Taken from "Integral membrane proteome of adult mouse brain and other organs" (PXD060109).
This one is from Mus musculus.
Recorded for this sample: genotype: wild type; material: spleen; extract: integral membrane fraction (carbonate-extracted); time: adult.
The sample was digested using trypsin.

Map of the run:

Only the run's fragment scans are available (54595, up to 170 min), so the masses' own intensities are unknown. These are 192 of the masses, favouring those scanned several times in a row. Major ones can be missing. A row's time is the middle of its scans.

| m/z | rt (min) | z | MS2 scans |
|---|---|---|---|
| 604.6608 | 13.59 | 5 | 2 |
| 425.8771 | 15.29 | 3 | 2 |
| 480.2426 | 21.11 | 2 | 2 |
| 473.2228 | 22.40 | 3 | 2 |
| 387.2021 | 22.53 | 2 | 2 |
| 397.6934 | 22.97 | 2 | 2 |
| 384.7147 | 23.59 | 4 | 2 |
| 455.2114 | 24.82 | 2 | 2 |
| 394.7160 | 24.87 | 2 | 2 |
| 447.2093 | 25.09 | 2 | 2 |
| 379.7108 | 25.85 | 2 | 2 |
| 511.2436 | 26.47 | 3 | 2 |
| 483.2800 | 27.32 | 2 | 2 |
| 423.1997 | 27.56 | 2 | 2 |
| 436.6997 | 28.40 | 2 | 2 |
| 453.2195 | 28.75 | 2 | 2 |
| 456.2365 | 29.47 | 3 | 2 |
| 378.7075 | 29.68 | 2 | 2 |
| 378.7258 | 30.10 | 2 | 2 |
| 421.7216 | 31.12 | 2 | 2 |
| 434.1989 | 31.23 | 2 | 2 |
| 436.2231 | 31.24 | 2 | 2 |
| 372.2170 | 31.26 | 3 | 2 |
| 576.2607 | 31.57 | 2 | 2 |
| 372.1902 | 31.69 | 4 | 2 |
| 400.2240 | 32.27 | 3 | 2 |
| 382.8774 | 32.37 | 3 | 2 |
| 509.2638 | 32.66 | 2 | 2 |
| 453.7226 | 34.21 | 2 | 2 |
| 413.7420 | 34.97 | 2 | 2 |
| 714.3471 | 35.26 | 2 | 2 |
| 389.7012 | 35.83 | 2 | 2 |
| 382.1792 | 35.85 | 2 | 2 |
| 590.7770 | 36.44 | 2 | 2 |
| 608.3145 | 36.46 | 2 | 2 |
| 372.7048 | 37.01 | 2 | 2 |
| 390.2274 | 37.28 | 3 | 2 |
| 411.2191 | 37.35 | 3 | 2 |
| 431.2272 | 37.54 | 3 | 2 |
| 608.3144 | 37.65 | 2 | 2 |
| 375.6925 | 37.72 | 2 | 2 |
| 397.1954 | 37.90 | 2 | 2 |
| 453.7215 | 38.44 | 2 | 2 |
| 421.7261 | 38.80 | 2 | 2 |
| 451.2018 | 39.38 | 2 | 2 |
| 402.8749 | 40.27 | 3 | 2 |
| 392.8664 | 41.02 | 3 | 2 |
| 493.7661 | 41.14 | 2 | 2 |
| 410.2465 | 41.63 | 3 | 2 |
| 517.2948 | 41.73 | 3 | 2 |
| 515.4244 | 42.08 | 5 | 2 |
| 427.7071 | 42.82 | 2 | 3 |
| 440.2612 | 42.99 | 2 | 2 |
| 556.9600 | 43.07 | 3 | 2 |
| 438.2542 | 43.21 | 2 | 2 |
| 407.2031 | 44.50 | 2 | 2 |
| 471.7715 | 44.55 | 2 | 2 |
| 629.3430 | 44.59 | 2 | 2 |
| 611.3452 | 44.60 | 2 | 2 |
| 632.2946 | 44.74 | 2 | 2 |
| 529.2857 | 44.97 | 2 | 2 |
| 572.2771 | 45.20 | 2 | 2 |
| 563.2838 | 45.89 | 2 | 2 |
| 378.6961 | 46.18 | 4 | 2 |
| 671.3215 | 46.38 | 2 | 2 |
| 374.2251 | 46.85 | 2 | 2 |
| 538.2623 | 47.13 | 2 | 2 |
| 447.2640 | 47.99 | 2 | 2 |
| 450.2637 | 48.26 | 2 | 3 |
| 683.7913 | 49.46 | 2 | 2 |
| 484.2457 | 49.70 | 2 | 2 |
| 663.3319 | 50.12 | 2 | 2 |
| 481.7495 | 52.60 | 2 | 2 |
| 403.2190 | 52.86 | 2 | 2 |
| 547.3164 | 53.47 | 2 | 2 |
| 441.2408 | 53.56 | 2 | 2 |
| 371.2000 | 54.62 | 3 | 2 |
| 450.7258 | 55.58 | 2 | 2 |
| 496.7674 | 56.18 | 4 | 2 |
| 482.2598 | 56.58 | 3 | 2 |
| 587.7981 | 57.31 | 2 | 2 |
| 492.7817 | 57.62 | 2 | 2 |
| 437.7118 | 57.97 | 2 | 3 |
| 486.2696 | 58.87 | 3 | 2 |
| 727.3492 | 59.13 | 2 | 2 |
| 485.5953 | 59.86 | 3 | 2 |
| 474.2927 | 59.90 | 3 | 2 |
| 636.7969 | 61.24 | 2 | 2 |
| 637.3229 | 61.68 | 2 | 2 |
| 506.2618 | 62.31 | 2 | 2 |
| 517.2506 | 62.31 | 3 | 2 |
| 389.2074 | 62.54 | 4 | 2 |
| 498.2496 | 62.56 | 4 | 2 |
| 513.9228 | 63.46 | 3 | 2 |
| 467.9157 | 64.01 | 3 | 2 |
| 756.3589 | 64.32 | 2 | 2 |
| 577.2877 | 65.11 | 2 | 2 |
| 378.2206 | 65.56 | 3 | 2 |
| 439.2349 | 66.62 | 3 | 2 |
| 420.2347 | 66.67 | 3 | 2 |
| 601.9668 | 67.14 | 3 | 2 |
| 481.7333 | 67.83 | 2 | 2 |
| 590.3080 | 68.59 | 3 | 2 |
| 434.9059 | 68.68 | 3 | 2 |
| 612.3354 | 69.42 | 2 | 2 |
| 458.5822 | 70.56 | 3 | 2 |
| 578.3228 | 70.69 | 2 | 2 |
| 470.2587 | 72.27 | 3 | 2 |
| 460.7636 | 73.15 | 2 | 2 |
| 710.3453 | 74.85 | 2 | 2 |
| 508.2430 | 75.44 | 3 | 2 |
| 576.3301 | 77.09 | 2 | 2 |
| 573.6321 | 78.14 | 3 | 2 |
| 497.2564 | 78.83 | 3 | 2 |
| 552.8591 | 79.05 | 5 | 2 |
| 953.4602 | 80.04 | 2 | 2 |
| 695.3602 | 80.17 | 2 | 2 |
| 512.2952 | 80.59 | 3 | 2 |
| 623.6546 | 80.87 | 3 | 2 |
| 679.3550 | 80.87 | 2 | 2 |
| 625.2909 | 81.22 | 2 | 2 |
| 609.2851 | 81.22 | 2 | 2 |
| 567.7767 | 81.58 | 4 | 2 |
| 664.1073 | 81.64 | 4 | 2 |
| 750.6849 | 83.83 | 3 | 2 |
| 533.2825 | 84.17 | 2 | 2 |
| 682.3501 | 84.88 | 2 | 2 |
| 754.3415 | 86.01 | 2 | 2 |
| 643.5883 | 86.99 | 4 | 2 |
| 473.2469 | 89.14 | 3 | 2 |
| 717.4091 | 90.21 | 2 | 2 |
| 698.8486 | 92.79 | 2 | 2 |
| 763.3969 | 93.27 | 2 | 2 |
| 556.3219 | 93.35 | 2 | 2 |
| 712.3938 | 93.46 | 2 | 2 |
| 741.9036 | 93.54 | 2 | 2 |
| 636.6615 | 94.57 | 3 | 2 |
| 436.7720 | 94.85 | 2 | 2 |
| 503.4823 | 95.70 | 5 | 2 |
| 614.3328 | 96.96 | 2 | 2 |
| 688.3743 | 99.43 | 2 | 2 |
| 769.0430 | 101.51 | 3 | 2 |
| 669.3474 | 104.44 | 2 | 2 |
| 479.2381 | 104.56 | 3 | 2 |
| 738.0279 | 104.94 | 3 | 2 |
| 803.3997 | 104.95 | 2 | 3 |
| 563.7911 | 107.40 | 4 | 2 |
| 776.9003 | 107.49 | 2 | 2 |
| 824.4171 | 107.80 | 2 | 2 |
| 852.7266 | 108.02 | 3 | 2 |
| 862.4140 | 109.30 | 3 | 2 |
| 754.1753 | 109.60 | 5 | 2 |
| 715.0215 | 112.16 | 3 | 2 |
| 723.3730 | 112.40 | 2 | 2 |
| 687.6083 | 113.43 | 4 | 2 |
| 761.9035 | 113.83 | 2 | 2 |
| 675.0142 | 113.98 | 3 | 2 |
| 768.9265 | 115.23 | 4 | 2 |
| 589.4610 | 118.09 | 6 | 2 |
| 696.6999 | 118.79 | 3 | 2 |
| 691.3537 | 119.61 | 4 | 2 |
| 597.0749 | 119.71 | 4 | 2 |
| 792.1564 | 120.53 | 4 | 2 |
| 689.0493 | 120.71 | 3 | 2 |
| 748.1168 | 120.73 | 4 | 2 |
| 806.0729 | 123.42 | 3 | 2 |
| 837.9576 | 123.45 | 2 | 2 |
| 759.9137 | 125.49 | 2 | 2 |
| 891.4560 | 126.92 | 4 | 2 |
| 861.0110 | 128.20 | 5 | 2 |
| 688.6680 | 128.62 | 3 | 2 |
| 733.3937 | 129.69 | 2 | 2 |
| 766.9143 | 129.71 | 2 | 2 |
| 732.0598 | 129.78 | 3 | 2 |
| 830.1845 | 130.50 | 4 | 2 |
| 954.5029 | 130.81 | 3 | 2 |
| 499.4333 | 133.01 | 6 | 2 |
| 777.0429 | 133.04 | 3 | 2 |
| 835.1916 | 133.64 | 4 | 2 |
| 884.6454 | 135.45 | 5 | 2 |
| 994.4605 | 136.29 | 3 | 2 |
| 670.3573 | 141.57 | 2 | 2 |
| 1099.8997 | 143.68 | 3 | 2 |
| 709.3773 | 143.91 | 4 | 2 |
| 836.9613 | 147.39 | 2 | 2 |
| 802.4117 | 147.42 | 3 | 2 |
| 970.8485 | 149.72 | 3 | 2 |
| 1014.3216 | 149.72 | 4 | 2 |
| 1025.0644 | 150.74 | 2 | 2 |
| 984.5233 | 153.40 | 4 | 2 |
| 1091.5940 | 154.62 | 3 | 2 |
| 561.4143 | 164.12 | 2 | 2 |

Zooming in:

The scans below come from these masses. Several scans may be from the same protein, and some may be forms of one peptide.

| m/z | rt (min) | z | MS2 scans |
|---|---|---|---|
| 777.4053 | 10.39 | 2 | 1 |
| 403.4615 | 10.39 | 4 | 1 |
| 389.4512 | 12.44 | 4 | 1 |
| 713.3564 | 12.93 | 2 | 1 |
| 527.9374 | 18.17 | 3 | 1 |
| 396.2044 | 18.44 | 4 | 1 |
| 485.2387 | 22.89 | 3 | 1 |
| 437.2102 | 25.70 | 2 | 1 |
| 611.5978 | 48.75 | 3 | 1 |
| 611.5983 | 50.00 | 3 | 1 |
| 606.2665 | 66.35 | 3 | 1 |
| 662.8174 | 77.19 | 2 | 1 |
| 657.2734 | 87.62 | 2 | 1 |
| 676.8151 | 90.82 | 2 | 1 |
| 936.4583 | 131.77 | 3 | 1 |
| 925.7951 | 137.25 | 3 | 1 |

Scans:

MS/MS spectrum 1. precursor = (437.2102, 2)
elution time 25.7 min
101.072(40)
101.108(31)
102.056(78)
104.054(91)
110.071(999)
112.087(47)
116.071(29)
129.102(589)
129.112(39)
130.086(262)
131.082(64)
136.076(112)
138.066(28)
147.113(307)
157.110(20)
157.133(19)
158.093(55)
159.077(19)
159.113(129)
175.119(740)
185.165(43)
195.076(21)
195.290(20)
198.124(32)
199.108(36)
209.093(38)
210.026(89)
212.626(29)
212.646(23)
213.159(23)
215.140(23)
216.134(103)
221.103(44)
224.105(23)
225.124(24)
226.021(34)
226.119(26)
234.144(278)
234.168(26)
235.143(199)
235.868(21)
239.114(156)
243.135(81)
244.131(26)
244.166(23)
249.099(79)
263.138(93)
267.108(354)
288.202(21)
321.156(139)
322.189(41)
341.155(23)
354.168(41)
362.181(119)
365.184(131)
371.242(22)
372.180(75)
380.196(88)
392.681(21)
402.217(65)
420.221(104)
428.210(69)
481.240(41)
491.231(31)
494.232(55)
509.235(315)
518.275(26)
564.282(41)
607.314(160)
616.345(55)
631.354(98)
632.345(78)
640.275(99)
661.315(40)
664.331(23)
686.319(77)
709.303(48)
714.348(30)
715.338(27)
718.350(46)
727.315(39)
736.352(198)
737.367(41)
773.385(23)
Fragment annotation: 147.113 -> y1; 234.144 -> y2; 365.184 -> y3; 494.232 -> y4; 607.314 -> y5; 736.352 -> y6; 267.108 -> b2; 380.196 -> b3; 509.235 -> b4; 640.275 -> b5; 727.315 -> b6; 129.102 -> y1-H2O; 130.086 -> y1-NH3; 216.134 -> y2-H2O; 718.350 -> y6-H2O; 249.099 -> b2-H2O; 362.181 -> b3-H2O; 491.231 -> b4-H2O; 709.303 -> b6-H2O; 239.114 -> a2; 481.240 -> a4; 428.210 -> precursor-H2O²⁺; 215.140 -> EL-CO internal; 225.124 -> EL-H2O internal; 243.135 -> EL internal; 101.108 -> Imm-K; 102.056 -> Imm-E; 104.054 -> Imm-M; 110.071 -> Imm-H
Interpretation: HELEMSK [secure]

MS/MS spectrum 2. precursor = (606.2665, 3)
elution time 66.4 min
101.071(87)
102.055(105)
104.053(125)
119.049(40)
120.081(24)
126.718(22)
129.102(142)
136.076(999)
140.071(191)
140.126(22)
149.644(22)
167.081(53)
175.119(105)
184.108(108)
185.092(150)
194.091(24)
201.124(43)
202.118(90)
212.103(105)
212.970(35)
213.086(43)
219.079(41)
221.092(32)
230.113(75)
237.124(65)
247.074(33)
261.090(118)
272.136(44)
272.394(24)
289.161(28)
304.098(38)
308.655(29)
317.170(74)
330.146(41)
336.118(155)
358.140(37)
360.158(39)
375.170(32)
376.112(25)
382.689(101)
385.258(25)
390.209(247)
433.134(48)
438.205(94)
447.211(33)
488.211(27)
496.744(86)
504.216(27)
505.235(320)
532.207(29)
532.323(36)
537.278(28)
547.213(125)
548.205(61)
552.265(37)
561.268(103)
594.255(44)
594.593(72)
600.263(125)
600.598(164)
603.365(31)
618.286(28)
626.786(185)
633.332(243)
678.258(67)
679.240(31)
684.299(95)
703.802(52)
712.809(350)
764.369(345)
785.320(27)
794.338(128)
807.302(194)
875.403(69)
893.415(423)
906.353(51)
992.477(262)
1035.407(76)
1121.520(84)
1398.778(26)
Fragment annotation: 175.119 -> y1; 289.161 -> y2; 390.209 -> y3; 505.235 -> y4; 633.332 -> y5; 317.170 -> y5²⁺; 764.369 -> y6; 382.689 -> y6²⁺; 893.415 -> y7; 447.211 -> y7²⁺; 992.477 -> y8; 496.744 -> y8²⁺; 1121.520 -> y9; 561.268 -> y9²⁺; 626.786 -> y10²⁺; 684.299 -> y11²⁺; 712.809 -> y12²⁺; 794.338 -> y13²⁺; 230.113 -> b2; 272.136 -> y2-NH3; 488.211 -> y4-NH3; 308.655 -> y5-NH3²⁺; 875.403 -> y7-H2O; 438.205 -> y7-H2O²⁺; 552.265 -> y9-H2O²⁺; 703.802 -> y12-H2O²⁺; 212.103 -> b2-H2O; 213.086 -> b2-NH3; 375.170 -> b3-H2O; 547.213 -> b5-H2O; 678.258 -> b6-H2O; 679.240 -> b6-NH3; 807.302 -> b7-H2O; 1035.407 -> b9-H2O; 101.071 -> a1; 202.118 -> a2; 600.263 -> precursor-H2O³⁺; 219.079 -> DM-CO internal; 221.092 -> YG internal; 247.074 -> DM internal; 261.090 -> ME internal; 304.098 -> GDM internal; 336.118 -> YGD internal; 360.158 -> MEV internal; 102.055 -> Imm-E; 104.053 -> Imm-M; 136.076 -> Imm-Y; 600.598 -> precursor-H2O³⁺+i
Interpretation: QTYGDMEVEMKDTNR [secure]

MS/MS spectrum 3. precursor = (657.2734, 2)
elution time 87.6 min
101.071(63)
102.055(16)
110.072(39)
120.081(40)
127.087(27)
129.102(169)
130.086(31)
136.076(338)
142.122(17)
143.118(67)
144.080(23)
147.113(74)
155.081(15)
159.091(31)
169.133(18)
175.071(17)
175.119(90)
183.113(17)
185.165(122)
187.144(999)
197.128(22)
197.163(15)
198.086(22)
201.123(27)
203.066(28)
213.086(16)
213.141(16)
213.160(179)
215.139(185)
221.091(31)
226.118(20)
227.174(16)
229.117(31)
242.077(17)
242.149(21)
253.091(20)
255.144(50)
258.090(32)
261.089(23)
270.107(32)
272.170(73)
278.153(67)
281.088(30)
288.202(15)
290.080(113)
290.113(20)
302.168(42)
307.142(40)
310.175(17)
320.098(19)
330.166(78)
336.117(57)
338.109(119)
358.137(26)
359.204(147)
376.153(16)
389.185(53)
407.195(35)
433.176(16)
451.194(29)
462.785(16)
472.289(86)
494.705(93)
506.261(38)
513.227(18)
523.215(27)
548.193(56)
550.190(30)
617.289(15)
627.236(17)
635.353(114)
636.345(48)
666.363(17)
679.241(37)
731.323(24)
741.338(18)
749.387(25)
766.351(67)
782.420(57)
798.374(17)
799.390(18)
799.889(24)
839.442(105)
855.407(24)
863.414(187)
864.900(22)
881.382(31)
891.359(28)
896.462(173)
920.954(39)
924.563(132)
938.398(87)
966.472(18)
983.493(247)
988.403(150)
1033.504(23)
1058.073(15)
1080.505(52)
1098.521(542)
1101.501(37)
Fragment annotation: 147.113 -> y1; 278.153 -> y2; 407.195 -> y3; 506.261 -> y4; 766.351 -> y6; 881.382 -> y7; 938.398 -> y8; 213.086 -> b2; 376.153 -> b3; 433.176 -> b4; 548.193 -> b5; 679.241 -> b6; 129.102 -> y1-H2O; 130.086 -> y1-NH3; 389.185 -> y3-H2O; 617.289 -> y5-H2O; 358.137 -> b3-H2O; 101.071 -> Imm-Q; 102.055 -> Imm-E; 136.076 -> Imm-Y
Interpretation: (pyro)-QTYGDMEVEMK [probable]
Likely also present: TLDSGGFYISPR (2+), giving 175.119 -> y1; 215.139 -> b2; 272.170 -> y2; 330.166 -> b3; 359.204 -> y3; 472.289 -> y4; 635.353 -> y5; 782.420 -> y6; 839.442 -> y7; 896.462 -> y8; 983.493 -> y9; 1098.521 -> y10

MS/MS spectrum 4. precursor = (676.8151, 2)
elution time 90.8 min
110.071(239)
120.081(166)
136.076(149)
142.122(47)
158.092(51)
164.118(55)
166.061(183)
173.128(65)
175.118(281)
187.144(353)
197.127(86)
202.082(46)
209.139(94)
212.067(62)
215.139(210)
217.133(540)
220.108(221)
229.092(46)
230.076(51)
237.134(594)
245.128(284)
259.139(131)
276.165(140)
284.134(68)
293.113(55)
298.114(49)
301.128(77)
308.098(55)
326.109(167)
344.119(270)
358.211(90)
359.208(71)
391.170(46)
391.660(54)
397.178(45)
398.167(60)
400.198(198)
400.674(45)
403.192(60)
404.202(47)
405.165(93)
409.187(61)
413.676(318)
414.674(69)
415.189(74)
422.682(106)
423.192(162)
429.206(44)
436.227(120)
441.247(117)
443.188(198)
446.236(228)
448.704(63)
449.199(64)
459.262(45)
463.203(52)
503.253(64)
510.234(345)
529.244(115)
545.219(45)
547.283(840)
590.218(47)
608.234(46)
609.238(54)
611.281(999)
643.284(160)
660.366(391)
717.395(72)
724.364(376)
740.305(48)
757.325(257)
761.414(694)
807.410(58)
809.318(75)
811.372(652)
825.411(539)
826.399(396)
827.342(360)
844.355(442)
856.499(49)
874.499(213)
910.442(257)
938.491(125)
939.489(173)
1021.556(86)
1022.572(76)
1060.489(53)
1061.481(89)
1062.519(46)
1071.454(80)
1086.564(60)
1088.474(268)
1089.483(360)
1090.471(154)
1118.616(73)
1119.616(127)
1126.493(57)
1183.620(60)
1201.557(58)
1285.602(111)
Fragment annotation: 175.118 -> y1; 436.227 -> y3; 811.372 -> y6; 910.442 -> y7; 230.076 -> b2; 344.119 -> b3; 443.188 -> b4; 158.092 -> y1-NH3; 212.067 -> b2-H2O; 326.109 -> b3-H2O; 202.082 -> a2; 415.189 -> a4; 120.081 -> Imm-F; 136.076 -> Imm-Y
Interpretation: (fo)-NSNVVPYDFNR [outside chance]; NS(fo)NVVPYDFNR [outside chance]
The doubt is over which residue is modified.

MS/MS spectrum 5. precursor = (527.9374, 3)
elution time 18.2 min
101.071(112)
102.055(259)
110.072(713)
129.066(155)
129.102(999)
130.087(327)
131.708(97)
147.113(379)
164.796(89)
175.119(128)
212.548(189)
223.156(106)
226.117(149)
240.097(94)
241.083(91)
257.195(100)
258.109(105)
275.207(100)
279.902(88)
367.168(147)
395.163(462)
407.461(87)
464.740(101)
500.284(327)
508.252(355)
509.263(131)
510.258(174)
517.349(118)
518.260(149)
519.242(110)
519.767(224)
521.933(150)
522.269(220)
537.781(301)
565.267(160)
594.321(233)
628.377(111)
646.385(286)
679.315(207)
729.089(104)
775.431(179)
Fragment annotation: 147.113 -> y1; 275.207 -> y2; 517.349 -> y4; 646.385 -> y5; 775.431 -> y6; 509.263 -> y8²⁺; 537.781 -> y9²⁺; 594.321 -> y10²⁺; 258.109 -> b2; 395.163 -> b3; 508.252 -> b4; 565.267 -> b5; 679.315 -> b6; 129.102 -> y1-H2O; 130.087 -> y1-NH3; 257.195 -> y2-H2O; 628.377 -> y5-H2O; 240.097 -> b2-H2O; 241.083 -> b2-NH3; 102.055 -> a1; 367.168 -> a3; 521.933 -> precursor-H2O³⁺; 522.269 -> precursor-NH3³⁺; 500.284 -> ENKK internal; 101.071 -> Imm-Q; 110.072 -> Imm-H
Interpretation: (fo)-TQHIGNQEENKKK [probable]

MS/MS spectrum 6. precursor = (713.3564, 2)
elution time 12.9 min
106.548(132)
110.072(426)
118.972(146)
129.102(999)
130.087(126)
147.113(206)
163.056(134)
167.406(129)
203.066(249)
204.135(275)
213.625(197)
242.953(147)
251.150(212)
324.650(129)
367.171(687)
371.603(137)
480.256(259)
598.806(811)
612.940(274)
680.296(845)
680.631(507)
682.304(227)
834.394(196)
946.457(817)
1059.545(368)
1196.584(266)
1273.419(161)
Fragment annotation: 147.113 -> y1; 946.457 -> y8; 1059.545 -> y9; 1196.584 -> y10; 598.806 -> y10²⁺; 367.171 -> b3; 480.256 -> b4; 129.102 -> y1-H2O; 130.087 -> y1-NH3; 251.150 -> HI internal; 110.072 -> Imm-H
Interpretation: TQHIGNQEENKK [probable]

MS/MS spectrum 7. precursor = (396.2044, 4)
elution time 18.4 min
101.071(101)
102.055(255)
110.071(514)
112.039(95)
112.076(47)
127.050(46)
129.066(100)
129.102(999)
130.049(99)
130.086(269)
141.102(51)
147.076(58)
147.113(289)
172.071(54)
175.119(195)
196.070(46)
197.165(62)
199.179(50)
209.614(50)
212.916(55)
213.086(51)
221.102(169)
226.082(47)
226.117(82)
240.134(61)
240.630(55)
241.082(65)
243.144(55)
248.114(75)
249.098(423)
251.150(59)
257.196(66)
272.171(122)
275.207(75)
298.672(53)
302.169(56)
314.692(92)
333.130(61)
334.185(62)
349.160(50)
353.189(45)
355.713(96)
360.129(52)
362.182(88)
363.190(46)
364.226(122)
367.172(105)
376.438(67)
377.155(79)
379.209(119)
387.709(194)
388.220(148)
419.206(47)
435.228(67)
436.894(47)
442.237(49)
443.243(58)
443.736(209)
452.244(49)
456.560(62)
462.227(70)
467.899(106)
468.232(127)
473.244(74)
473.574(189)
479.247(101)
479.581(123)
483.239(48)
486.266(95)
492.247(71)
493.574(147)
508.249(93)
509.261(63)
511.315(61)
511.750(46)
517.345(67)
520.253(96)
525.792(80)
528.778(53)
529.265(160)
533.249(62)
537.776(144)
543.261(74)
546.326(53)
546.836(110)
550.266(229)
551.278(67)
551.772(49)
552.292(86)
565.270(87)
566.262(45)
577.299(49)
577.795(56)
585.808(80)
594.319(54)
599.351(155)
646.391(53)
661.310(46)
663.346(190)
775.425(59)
The same neutral mass as scan 5, in a different charge state and at about the same time. Recurring here: scan 5's y1, y2, y4, y5, y6, y8²⁺, y9²⁺ and y10²⁺.
Fragment annotation: 147.113 -> y1; 275.207 -> y2; 517.345 -> y4; 646.391 -> y5; 775.425 -> y6; 388.220 -> y6²⁺; 452.244 -> y7²⁺; 509.261 -> y8²⁺; 537.776 -> y9²⁺; 594.319 -> y10²⁺; 442.237 -> y11³⁺; 130.049 -> b1; 508.249 -> b4; 565.270 -> b5; 129.102 -> y1-H2O; 130.086 -> y1-NH3; 257.196 -> y2-H2O; 314.692 -> y5-H2O²⁺; 379.209 -> y6-H2O²⁺; 443.243 -> y7-H2O²⁺; 443.736 -> y7-NH3²⁺; 528.778 -> y9-H2O²⁺; 529.265 -> y9-NH3²⁺; 585.808 -> y10-NH3²⁺; 241.082 -> b2-NH3; 377.155 -> b3-H2O; 661.310 -> b6-H2O; 102.055 -> a1; 367.172 -> a3; 101.071 -> Imm-Q; 110.071 -> Imm-H
Interpretation: (fo)-TQHIGNQEENKKK [favoured]; T(fo)QHIGNQEENKKK [outside chance]
The doubt is over which residue is modified.

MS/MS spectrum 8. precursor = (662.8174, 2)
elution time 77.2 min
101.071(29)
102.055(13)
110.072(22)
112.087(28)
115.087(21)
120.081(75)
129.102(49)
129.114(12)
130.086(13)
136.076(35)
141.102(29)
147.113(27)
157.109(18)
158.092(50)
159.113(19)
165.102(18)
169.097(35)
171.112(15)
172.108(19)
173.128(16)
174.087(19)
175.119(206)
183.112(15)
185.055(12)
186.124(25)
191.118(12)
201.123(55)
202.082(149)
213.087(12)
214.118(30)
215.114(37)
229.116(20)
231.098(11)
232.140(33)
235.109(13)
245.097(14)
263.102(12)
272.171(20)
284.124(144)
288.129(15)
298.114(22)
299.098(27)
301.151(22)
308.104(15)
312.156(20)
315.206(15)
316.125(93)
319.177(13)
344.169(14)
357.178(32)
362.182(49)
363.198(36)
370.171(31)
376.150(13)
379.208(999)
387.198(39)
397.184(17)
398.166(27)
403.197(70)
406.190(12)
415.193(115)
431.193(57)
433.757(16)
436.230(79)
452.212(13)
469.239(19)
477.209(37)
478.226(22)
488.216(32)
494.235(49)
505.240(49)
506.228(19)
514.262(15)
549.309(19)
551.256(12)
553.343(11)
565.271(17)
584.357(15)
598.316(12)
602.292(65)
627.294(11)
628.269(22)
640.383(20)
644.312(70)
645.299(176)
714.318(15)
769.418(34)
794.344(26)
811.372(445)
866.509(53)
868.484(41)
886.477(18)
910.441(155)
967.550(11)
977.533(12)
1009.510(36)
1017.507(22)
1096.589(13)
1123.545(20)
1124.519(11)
Fragment annotation: 175.119 -> y1; 436.230 -> y3; 551.256 -> y4; 714.318 -> y5; 811.372 -> y6; 406.190 -> y6²⁺; 910.441 -> y7; 1009.510 -> y8; 1123.545 -> y9; 202.082 -> b2; 316.125 -> b3; 415.193 -> b4; 514.262 -> b5; 157.109 -> y1-H2O; 158.092 -> y1-NH3; 794.344 -> y6-NH3; 185.055 -> b2-NH3; 298.114 -> b3-H2O; 299.098 -> b3-NH3; 397.184 -> b4-H2O; 398.166 -> b4-NH3; 174.087 -> a2; 288.129 -> a3; 387.198 -> a4; 301.151 -> SNV internal; 376.150 -> PYD internal; 112.087 -> Imm-R-NH3; 120.081 -> Imm-F; 129.114 -> Imm-R; 136.076 -> Imm-Y
Interpretation: NSNVVPYDFNR [secure]

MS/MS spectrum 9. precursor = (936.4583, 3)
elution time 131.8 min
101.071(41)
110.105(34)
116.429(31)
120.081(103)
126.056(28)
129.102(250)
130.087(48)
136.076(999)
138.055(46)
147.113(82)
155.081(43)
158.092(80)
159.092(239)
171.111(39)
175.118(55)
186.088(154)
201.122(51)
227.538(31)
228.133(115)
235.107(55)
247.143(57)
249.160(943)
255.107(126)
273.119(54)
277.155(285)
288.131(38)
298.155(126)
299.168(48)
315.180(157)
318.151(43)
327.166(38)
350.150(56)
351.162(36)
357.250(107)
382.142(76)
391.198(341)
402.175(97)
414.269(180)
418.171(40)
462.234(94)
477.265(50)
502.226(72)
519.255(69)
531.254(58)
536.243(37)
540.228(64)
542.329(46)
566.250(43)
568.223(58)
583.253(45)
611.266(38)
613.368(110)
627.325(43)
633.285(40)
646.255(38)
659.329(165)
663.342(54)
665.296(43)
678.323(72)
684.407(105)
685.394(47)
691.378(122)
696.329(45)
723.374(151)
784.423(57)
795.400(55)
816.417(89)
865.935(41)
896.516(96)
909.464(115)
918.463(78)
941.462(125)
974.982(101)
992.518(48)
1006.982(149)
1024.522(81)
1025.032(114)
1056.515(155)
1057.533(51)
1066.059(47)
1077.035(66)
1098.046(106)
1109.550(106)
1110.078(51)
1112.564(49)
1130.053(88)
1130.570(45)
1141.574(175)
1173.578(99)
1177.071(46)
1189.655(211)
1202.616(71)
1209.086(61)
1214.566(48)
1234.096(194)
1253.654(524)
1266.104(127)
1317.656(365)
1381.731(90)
Fragment annotation: 147.113 -> y1; 357.250 -> y3; 414.269 -> y4; 542.329 -> y5; 613.368 -> y6; 684.407 -> y7; 1317.656 -> y12; 659.329 -> y12²⁺; 723.374 -> y13²⁺; 816.417 -> y14²⁺; 941.462 -> y16²⁺; 1006.982 -> y17²⁺; 1056.515 -> y18²⁺; 1130.053 -> y19²⁺; 1173.578 -> y20²⁺; 1209.086 -> y21²⁺; 1266.104 -> y22²⁺; 277.155 -> b2; 391.198 -> b3; 462.234 -> b4; 696.329 -> b6; 795.400 -> b7; 129.102 -> y1-H2O; 130.087 -> y1-NH3; 1253.654 -> y12-CH4SO; 691.378 -> y13-CH4SO²⁺; 784.423 -> y14-CH4SO²⁺; 909.464 -> y16-CH4SO²⁺; 974.982 -> y17-CH4SO²⁺; 1024.522 -> y18-CH4SO²⁺; 1141.574 -> y20-CH4SO²⁺; 531.254 -> b5-H2O; 678.323 -> b6-H2O; 249.160 -> a2; 155.081 -> GP internal; 158.092 -> NA-CO internal; 186.088 -> NA internal; 228.133 -> IN internal; 235.107 -> SF internal; 247.143 -> FV internal; 255.107 -> NAS-H2O internal; 273.119 -> NAS internal; 315.180 -> WK internal; 350.150 -> YW internal; 382.142 -> MSY internal; 568.223 -> MSYW internal; 101.071 -> Imm-Q; 120.081 -> Imm-F; 136.076 -> Imm-Y; 159.092 -> Imm-W; 1025.032 -> y18-CH4SO²⁺+i
Interpretation: YINASFVMSYWKPEM(ox)M(ox)IAAQGPLK [secure]

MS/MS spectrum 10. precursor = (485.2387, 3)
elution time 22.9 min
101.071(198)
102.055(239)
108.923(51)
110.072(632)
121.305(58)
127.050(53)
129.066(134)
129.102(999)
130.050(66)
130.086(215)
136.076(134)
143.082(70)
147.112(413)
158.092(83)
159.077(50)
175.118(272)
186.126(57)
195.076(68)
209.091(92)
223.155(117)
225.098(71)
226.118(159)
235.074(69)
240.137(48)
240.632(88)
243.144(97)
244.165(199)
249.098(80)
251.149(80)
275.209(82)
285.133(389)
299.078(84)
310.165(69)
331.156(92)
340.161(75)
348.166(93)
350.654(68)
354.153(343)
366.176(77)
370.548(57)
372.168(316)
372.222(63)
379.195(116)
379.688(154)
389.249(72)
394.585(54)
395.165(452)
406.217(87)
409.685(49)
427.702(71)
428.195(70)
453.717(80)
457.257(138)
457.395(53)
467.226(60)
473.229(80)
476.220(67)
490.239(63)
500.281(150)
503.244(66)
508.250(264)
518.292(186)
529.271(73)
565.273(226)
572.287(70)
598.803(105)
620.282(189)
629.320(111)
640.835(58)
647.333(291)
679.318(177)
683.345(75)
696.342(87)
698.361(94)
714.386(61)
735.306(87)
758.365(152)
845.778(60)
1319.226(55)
Compared with scan 6, this peptide measures about 28.00 Da heavier. Recurring here: scan 6's y1 and y10²⁺. Moved by the same mass: that scan's b3 to 395.165, b4 to 508.250.
Fragment annotation: 147.112 -> y1; 275.209 -> y2; 389.249 -> y3; 518.292 -> y4; 647.333 -> y5; 598.803 -> y10²⁺; 130.050 -> b1; 395.165 -> b3; 508.250 -> b4; 565.273 -> b5; 679.318 -> b6; 340.161 -> b6²⁺; 129.102 -> y1-H2O; 130.086 -> y1-NH3; 372.222 -> y3-NH3; 500.281 -> y4-H2O; 629.320 -> y5-H2O; 758.365 -> y6-NH3; 379.195 -> y6-H2O²⁺; 379.688 -> y6-NH3²⁺; 490.239 -> b4-H2O; 331.156 -> b6-H2O²⁺; 102.055 -> a1; 101.071 -> Imm-Q; 110.072 -> Imm-H
Interpretation: (fo)-TQHIGNQEENKK [probable]

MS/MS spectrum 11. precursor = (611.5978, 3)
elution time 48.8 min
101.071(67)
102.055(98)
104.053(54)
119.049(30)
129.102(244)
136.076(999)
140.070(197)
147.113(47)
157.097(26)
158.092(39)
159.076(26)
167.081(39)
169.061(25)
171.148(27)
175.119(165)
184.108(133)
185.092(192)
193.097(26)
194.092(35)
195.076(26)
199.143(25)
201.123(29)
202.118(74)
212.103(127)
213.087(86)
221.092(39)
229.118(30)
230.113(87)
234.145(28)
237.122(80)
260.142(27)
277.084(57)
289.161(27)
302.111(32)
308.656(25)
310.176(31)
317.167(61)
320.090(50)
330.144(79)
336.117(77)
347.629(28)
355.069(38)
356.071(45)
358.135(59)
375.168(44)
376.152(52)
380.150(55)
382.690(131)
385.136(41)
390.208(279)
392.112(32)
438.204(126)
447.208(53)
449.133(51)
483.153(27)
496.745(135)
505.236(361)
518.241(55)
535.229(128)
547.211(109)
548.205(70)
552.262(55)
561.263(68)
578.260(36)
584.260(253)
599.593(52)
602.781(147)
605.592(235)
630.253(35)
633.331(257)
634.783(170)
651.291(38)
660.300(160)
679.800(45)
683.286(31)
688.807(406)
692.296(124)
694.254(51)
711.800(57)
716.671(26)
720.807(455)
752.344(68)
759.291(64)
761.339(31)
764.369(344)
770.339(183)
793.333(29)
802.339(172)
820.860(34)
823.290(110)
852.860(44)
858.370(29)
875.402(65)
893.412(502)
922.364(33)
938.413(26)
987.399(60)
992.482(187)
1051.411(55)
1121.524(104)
Compared with scan 2, the neutral mass is about 15.99 Da heavier. Shared peaks include that scan's y6, y6²⁺, y7, y7²⁺, y8, y8²⁺, y9 and y9²⁺. Moved by the same mass, divided by the ion's charge: scan 2's y10²⁺ to 634.783, y11²⁺ to 692.296, y12²⁺ to 720.807, y13²⁺ to 802.339.
Fragment annotation: 175.119 -> y1; 289.161 -> y2; 390.208 -> y3; 505.236 -> y4; 633.331 -> y5; 317.167 -> y5²⁺; 764.369 -> y6; 382.690 -> y6²⁺; 893.412 -> y7; 447.208 -> y7²⁺; 992.482 -> y8; 496.745 -> y8²⁺; 1121.524 -> y9; 561.263 -> y9²⁺; 634.783 -> y10²⁺; 692.296 -> y11²⁺; 720.807 -> y12²⁺; 802.339 -> y13²⁺; 535.229 -> y13³⁺; 852.860 -> y14²⁺; 230.113 -> b2; 158.092 -> y1-NH3; 308.656 -> y5-NH3²⁺; 875.402 -> y7-H2O; 438.204 -> y7-H2O²⁺; 552.262 -> y9-H2O²⁺; 602.781 -> y10-CH4SO²⁺; 660.300 -> y11-CH4SO²⁺; 683.286 -> y11-H2O²⁺; 688.807 -> y12-CH4SO²⁺; 711.800 -> y12-H2O²⁺; 770.339 -> y13-CH4SO²⁺; 793.333 -> y13-H2O²⁺; 820.860 -> y14-CH4SO²⁺; 212.103 -> b2-H2O; 213.087 -> b2-NH3; 375.168 -> b3-H2O; 376.152 -> b3-NH3; 547.211 -> b5-H2O; 694.254 -> b6-H2O; 823.290 -> b7-H2O; 922.364 -> b8-H2O; 1051.411 -> b9-H2O; 101.071 -> a1; 202.118 -> a2; 605.592 -> precursor-H2O³⁺; 193.097 -> YG-CO internal; 201.123 -> EV-CO internal; 221.092 -> YG internal; 229.118 -> EV internal; 260.142 -> MK internal; 277.084 -> M(ox)E internal; 320.090 -> GDM(ox) internal; 336.117 -> YGD internal; 392.112 -> DM(ox)E internal; 449.133 -> GDM(ox)E internal; 483.153 -> YGDM(ox) internal; 102.055 -> Imm-E; 104.053 -> Imm-M; 136.076 -> Imm-Y
Interpretation: QTYGDM(ox)EVEMKDTNR [secure]

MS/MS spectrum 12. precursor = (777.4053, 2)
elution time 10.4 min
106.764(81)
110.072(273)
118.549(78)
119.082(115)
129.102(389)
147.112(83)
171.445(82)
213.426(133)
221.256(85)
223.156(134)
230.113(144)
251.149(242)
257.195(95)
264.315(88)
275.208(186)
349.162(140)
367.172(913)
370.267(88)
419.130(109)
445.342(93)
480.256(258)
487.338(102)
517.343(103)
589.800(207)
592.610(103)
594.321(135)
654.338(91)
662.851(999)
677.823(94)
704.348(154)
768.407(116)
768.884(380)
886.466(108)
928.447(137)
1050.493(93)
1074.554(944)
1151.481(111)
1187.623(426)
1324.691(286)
Relative to scan 5, this peptide measures about 27.99 Da lighter. The peaks in common include scan 5's y1, y2, y4 and y10²⁺. Moved by the same mass: that scan's b2 to 230.113, b3 to 367.172, b4 to 480.256.
Fragment annotation: 147.112 -> y1; 275.208 -> y2; 517.343 -> y4; 1074.554 -> y9; 1187.623 -> y10; 594.321 -> y10²⁺; 1324.691 -> y11; 662.851 -> y11²⁺; 230.113 -> b2; 367.172 -> b3; 480.256 -> b4; 704.348 -> b12²⁺; 129.102 -> y1-H2O; 257.195 -> y2-H2O; 886.466 -> y7-NH3; 654.338 -> y11-NH3²⁺; 349.162 -> b3-H2O; 768.407 -> precursor-H2O²⁺; 768.884 -> precursor-NH3²⁺; 223.156 -> HI-CO internal; 251.149 -> HI internal; 110.072 -> Imm-H
Interpretation: TQHIGNQEENKKK [secure]

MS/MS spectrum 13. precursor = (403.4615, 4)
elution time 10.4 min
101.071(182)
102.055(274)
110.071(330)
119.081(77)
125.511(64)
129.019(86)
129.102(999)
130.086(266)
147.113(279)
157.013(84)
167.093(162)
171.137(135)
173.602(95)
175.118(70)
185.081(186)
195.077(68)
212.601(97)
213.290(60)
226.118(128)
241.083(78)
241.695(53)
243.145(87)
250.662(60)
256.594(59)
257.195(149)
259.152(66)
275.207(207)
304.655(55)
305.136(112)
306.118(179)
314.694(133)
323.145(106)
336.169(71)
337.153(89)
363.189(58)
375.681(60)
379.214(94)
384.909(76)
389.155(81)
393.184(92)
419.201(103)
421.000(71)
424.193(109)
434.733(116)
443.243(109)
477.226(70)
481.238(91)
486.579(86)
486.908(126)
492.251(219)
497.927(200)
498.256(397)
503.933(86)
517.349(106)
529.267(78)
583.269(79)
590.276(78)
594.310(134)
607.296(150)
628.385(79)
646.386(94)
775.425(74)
Against scan 12, this peptide measures about 57.02 Da heavier. Recurring here: that scan's y1, y2 and y4. Shifted by that mass: scan 12's b3 to 424.193.
Fragment annotation: 147.113 -> y1; 275.207 -> y2; 517.349 -> y4; 646.386 -> y5; 775.425 -> y6; 259.152 -> y6³⁺; 503.933 -> y12³⁺; 424.193 -> b3; 212.601 -> b3²⁺; 594.310 -> b5; 129.102 -> y1-H2O; 130.086 -> y1-NH3; 257.195 -> y2-H2O; 250.662 -> y4-NH3²⁺; 628.385 -> y5-H2O; 314.694 -> y5-H2O²⁺; 379.214 -> y6-H2O²⁺; 443.243 -> y7-H2O²⁺; 529.267 -> y9-NH3²⁺; 101.071 -> Imm-Q; 102.055 -> Imm-E; 110.071 -> Imm-H
Interpretation: TQH(cam)IGNQEENKKK [uncertain]; (cam)-TQHIGNQEENKKK [outside chance]
The doubt is over which residue is modified.

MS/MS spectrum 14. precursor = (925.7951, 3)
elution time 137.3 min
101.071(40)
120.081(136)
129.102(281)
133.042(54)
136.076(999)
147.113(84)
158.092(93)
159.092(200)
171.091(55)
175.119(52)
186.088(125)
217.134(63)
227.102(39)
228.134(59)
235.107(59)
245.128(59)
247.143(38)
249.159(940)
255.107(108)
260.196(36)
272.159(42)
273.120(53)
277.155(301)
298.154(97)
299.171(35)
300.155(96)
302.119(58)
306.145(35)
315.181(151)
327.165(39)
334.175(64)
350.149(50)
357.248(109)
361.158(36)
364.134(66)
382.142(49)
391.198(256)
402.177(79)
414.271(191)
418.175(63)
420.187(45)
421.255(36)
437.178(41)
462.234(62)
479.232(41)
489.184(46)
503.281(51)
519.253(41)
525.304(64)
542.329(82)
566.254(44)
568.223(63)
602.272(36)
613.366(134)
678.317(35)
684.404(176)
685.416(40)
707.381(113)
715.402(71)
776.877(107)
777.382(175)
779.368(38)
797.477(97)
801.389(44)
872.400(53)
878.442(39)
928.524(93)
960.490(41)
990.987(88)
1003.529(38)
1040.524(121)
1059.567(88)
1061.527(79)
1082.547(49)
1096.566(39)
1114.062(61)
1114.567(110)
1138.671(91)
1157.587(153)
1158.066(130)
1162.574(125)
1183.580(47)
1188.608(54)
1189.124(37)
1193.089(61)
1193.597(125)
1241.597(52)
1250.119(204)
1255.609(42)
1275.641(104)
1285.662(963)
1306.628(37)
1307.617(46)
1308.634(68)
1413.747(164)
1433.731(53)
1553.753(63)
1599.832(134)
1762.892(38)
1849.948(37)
Against scan 9, the neutral mass is about 31.99 Da lighter. Shared peaks include scan 9's b3, b4, y1, y3, y4, y5, y6 and y7. Shifted by that mass, divided by the ion's charge: scan 9's y12 to 1285.662, y13²⁺ to 707.381, y17²⁺ to 990.987, y18²⁺ to 1040.524, y19²⁺ to 1114.062.
Fragment annotation: 147.113 -> y1; 260.196 -> y2; 357.248 -> y3; 414.271 -> y4; 542.329 -> y5; 613.366 -> y6; 684.404 -> y7; 797.477 -> y8; 928.524 -> y9; 1059.567 -> y10; 1188.608 -> y11; 1285.662 -> y12; 1413.747 -> y13; 707.381 -> y13²⁺; 1599.832 -> y14; 1762.892 -> y15; 1849.948 -> y16; 990.987 -> y17²⁺; 1040.524 -> y18²⁺; 1114.062 -> y19²⁺; 1157.587 -> y20²⁺; 1193.089 -> y21²⁺; 1250.119 -> y22²⁺; 277.155 -> b2; 391.198 -> b3; 462.234 -> b4; 129.102 -> y1-H2O; 525.304 -> y5-NH3; 1241.597 -> y22-NH3²⁺; 678.317 -> b6-H2O; 777.382 -> b7-H2O; 1306.628 -> b23-NH3²⁺; 249.159 -> a2; 158.092 -> NA-CO internal; 186.088 -> NA internal; 227.102 -> PE internal; 228.134 -> IN internal; 235.107 -> SF internal; 247.143 -> FV internal; 255.107 -> NAS-H2O internal; 273.120 -> NAS internal; 299.171 -> INA internal; 306.145 -> ASF internal; 315.181 -> WK internal; 334.175 -> SFV internal; 350.149 -> YW internal; 364.134 -> MSY-H2O internal; 382.142 -> MSY internal; 420.187 -> NASF internal; 437.178 -> SYW internal; 489.184 -> PEMM internal; 568.223 -> MSYW internal; 101.071 -> Imm-Q; 120.081 -> Imm-F; 136.076 -> Imm-Y; 159.092 -> Imm-W; 1114.567 -> y19²⁺+i; 1193.597 -> y21²⁺+i
Interpretation: YINASFVMSYWKPEMMIAAQGPLK [secure]

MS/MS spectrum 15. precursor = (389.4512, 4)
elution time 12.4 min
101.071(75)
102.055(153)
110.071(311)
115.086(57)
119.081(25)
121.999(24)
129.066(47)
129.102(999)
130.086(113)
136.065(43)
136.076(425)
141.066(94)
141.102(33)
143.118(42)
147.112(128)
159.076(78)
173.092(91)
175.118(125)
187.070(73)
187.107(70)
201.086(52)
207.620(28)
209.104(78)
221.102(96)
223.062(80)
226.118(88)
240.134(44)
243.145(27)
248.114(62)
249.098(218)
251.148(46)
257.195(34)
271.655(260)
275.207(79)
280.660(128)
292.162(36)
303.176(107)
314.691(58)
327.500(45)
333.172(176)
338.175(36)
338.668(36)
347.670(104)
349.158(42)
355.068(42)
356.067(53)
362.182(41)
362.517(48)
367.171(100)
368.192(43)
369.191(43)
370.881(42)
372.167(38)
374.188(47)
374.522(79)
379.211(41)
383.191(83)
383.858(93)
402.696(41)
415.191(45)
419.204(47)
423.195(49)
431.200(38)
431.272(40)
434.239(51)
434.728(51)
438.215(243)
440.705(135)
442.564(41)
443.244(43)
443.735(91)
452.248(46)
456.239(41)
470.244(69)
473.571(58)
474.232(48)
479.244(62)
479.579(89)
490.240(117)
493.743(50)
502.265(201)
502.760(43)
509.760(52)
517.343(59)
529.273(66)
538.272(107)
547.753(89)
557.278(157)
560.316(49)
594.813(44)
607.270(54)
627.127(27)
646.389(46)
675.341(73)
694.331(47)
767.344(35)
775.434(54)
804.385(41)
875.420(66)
Against scan 12, the neutral mass is about 0.98 Da heavier. Recurring here: that scan's b3, y1, y2 and y4. Shifted by that mass, divided by the ion's charge: that scan's y10²⁺ to 594.813.
Fragment annotation: 147.112 -> y1; 275.207 -> y2; 517.343 -> y4; 646.389 -> y5; 775.434 -> y6; 452.248 -> y7²⁺; 509.760 -> y8²⁺; 538.272 -> y9²⁺; 594.813 -> y10²⁺; 442.564 -> y11³⁺; 367.171 -> b3; 129.102 -> y1-H2O; 130.086 -> y1-NH3; 257.195 -> y2-H2O; 314.691 -> y5-H2O²⁺; 379.211 -> y6-H2O²⁺; 443.244 -> y7-H2O²⁺; 443.735 -> y7-NH3²⁺; 349.158 -> b3-H2O; 101.071 -> Imm-Q; 102.055 -> Imm-E; 110.071 -> Imm-H
Interpretation: TQHIGN(deam)QEENKKK [probable]

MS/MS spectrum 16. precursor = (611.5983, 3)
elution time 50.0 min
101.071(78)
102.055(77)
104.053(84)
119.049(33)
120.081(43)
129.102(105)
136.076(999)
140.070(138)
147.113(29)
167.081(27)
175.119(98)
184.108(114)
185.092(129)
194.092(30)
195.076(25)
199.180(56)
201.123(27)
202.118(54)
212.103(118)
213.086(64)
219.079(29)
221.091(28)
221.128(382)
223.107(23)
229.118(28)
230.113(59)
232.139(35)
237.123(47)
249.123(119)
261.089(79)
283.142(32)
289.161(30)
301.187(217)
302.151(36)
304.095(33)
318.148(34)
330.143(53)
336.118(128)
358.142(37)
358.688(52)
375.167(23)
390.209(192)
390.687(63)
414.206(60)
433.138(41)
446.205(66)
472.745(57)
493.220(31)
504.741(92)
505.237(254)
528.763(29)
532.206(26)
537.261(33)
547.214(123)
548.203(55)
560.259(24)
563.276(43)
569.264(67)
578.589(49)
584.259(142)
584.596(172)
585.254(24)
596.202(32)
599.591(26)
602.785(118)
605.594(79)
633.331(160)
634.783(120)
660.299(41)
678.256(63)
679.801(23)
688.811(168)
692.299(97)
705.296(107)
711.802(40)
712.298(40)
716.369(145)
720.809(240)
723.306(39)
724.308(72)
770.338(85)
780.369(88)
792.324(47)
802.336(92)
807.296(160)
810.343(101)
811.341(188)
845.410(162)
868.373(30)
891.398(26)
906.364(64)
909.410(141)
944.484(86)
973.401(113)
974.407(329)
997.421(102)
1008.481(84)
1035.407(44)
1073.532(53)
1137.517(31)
Same precursor as scan 11. A modification may sit on another residue here, which would move the fragments between the two sites. The peaks in common include scan 11's y2, y3, y4, y5, y10²⁺, y11²⁺, y12²⁺ and y13²⁺.
Fragment annotation: 175.119 -> y1; 289.161 -> y2; 390.209 -> y3; 505.237 -> y4; 633.331 -> y5; 780.369 -> y6; 390.687 -> y6²⁺; 909.410 -> y7; 1008.481 -> y8; 504.741 -> y8²⁺; 1137.517 -> y9; 569.264 -> y9²⁺; 634.783 -> y10²⁺; 692.299 -> y11²⁺; 720.809 -> y12²⁺; 802.336 -> y13²⁺; 230.113 -> b2; 716.369 -> y6-CH4SO; 358.688 -> y6-CH4SO²⁺; 845.410 -> y7-CH4SO; 891.398 -> y7-H2O; 446.205 -> y7-H2O²⁺; 944.484 -> y8-CH4SO; 472.745 -> y8-CH4SO²⁺; 537.261 -> y9-CH4SO²⁺; 560.259 -> y9-H2O²⁺; 602.785 -> y10-CH4SO²⁺; 660.299 -> y11-CH4SO²⁺; 688.811 -> y12-CH4SO²⁺; 711.802 -> y12-H2O²⁺; 712.298 -> y12-NH3²⁺; 770.338 -> y13-CH4SO²⁺; 212.103 -> b2-H2O; 213.086 -> b2-NH3; 375.167 -> b3-H2O; 547.214 -> b5-H2O; 548.203 -> b5-NH3; 678.256 -> b6-H2O; 807.296 -> b7-H2O; 906.364 -> b8-H2O; 1035.407 -> b9-H2O; 101.071 -> a1; 202.118 -> a2; 605.594 -> precursor-H2O³⁺; 201.123 -> EV-CO internal; 221.091 -> YG internal; 229.118 -> EV internal; 261.089 -> ME internal; 304.095 -> GDM internal; 336.118 -> YGD internal; 433.138 -> GDME internal; 102.055 -> Imm-E; 104.053 -> Imm-M; 136.076 -> Imm-Y
Interpretation: QTYGDMEVEM(ox)KDTNR [secure]

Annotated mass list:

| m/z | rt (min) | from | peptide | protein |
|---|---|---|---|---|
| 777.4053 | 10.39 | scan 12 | TQHIGNQEENKKK | Ptprc |
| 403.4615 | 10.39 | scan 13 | TQH(cam)IGNQEENKKK (uncertain) | Ptprc, if the peptide is right |
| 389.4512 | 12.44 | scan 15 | TQHIGN(deam)QEENKKK | Ptprc |
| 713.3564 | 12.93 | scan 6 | TQHIGNQEENKK | Ptprc |
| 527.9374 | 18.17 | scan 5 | (fo)-TQHIGNQEENKKK | Ptprc |
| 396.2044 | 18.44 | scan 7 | (fo)-TQHIGNQEENKKK (uncertain) | Ptprc, if the peptide is right |
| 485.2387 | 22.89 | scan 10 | (fo)-TQHIGNQEENKK | Ptprc |
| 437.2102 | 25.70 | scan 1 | HELEMSK | Ptprc |
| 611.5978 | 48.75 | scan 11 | QTYGDM(ox)EVEMKDTNR | Ptprc |
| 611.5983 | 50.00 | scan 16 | QTYGDMEVEM(ox)KDTNR | Ptprc |
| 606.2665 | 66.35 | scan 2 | QTYGDMEVEMKDTNR | Ptprc |
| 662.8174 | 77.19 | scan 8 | NSNVVPYDFNR | Ptprc |
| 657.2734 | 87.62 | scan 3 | (pyro)-QTYGDMEVEMK | Ptprc |
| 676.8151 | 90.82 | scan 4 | (fo)-NSNVVPYDFNR (only a guess) | Ptprc, if the peptide is right |
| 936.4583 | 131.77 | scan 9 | YINASFVMSYWKPEM(ox)M(ox)IAAQGPLK | Ptprc |
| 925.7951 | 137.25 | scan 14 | YINASFVMSYWKPEMMIAAQGPLK | Ptprc |

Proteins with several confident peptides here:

- Scans 1, 2, 3, 5, 6, 8, 9, 10, 11, 12, 14, 15 and 16: 7 peptides of Receptor-type tyrosine-protein phosphatase C (Ptprc, P06800). These scans cover residues 948-960, 963-973, 978-984, 1006-1029 and 1070-1084 of its 1293 residues. Scans 4, 7 and 13 may belong here too.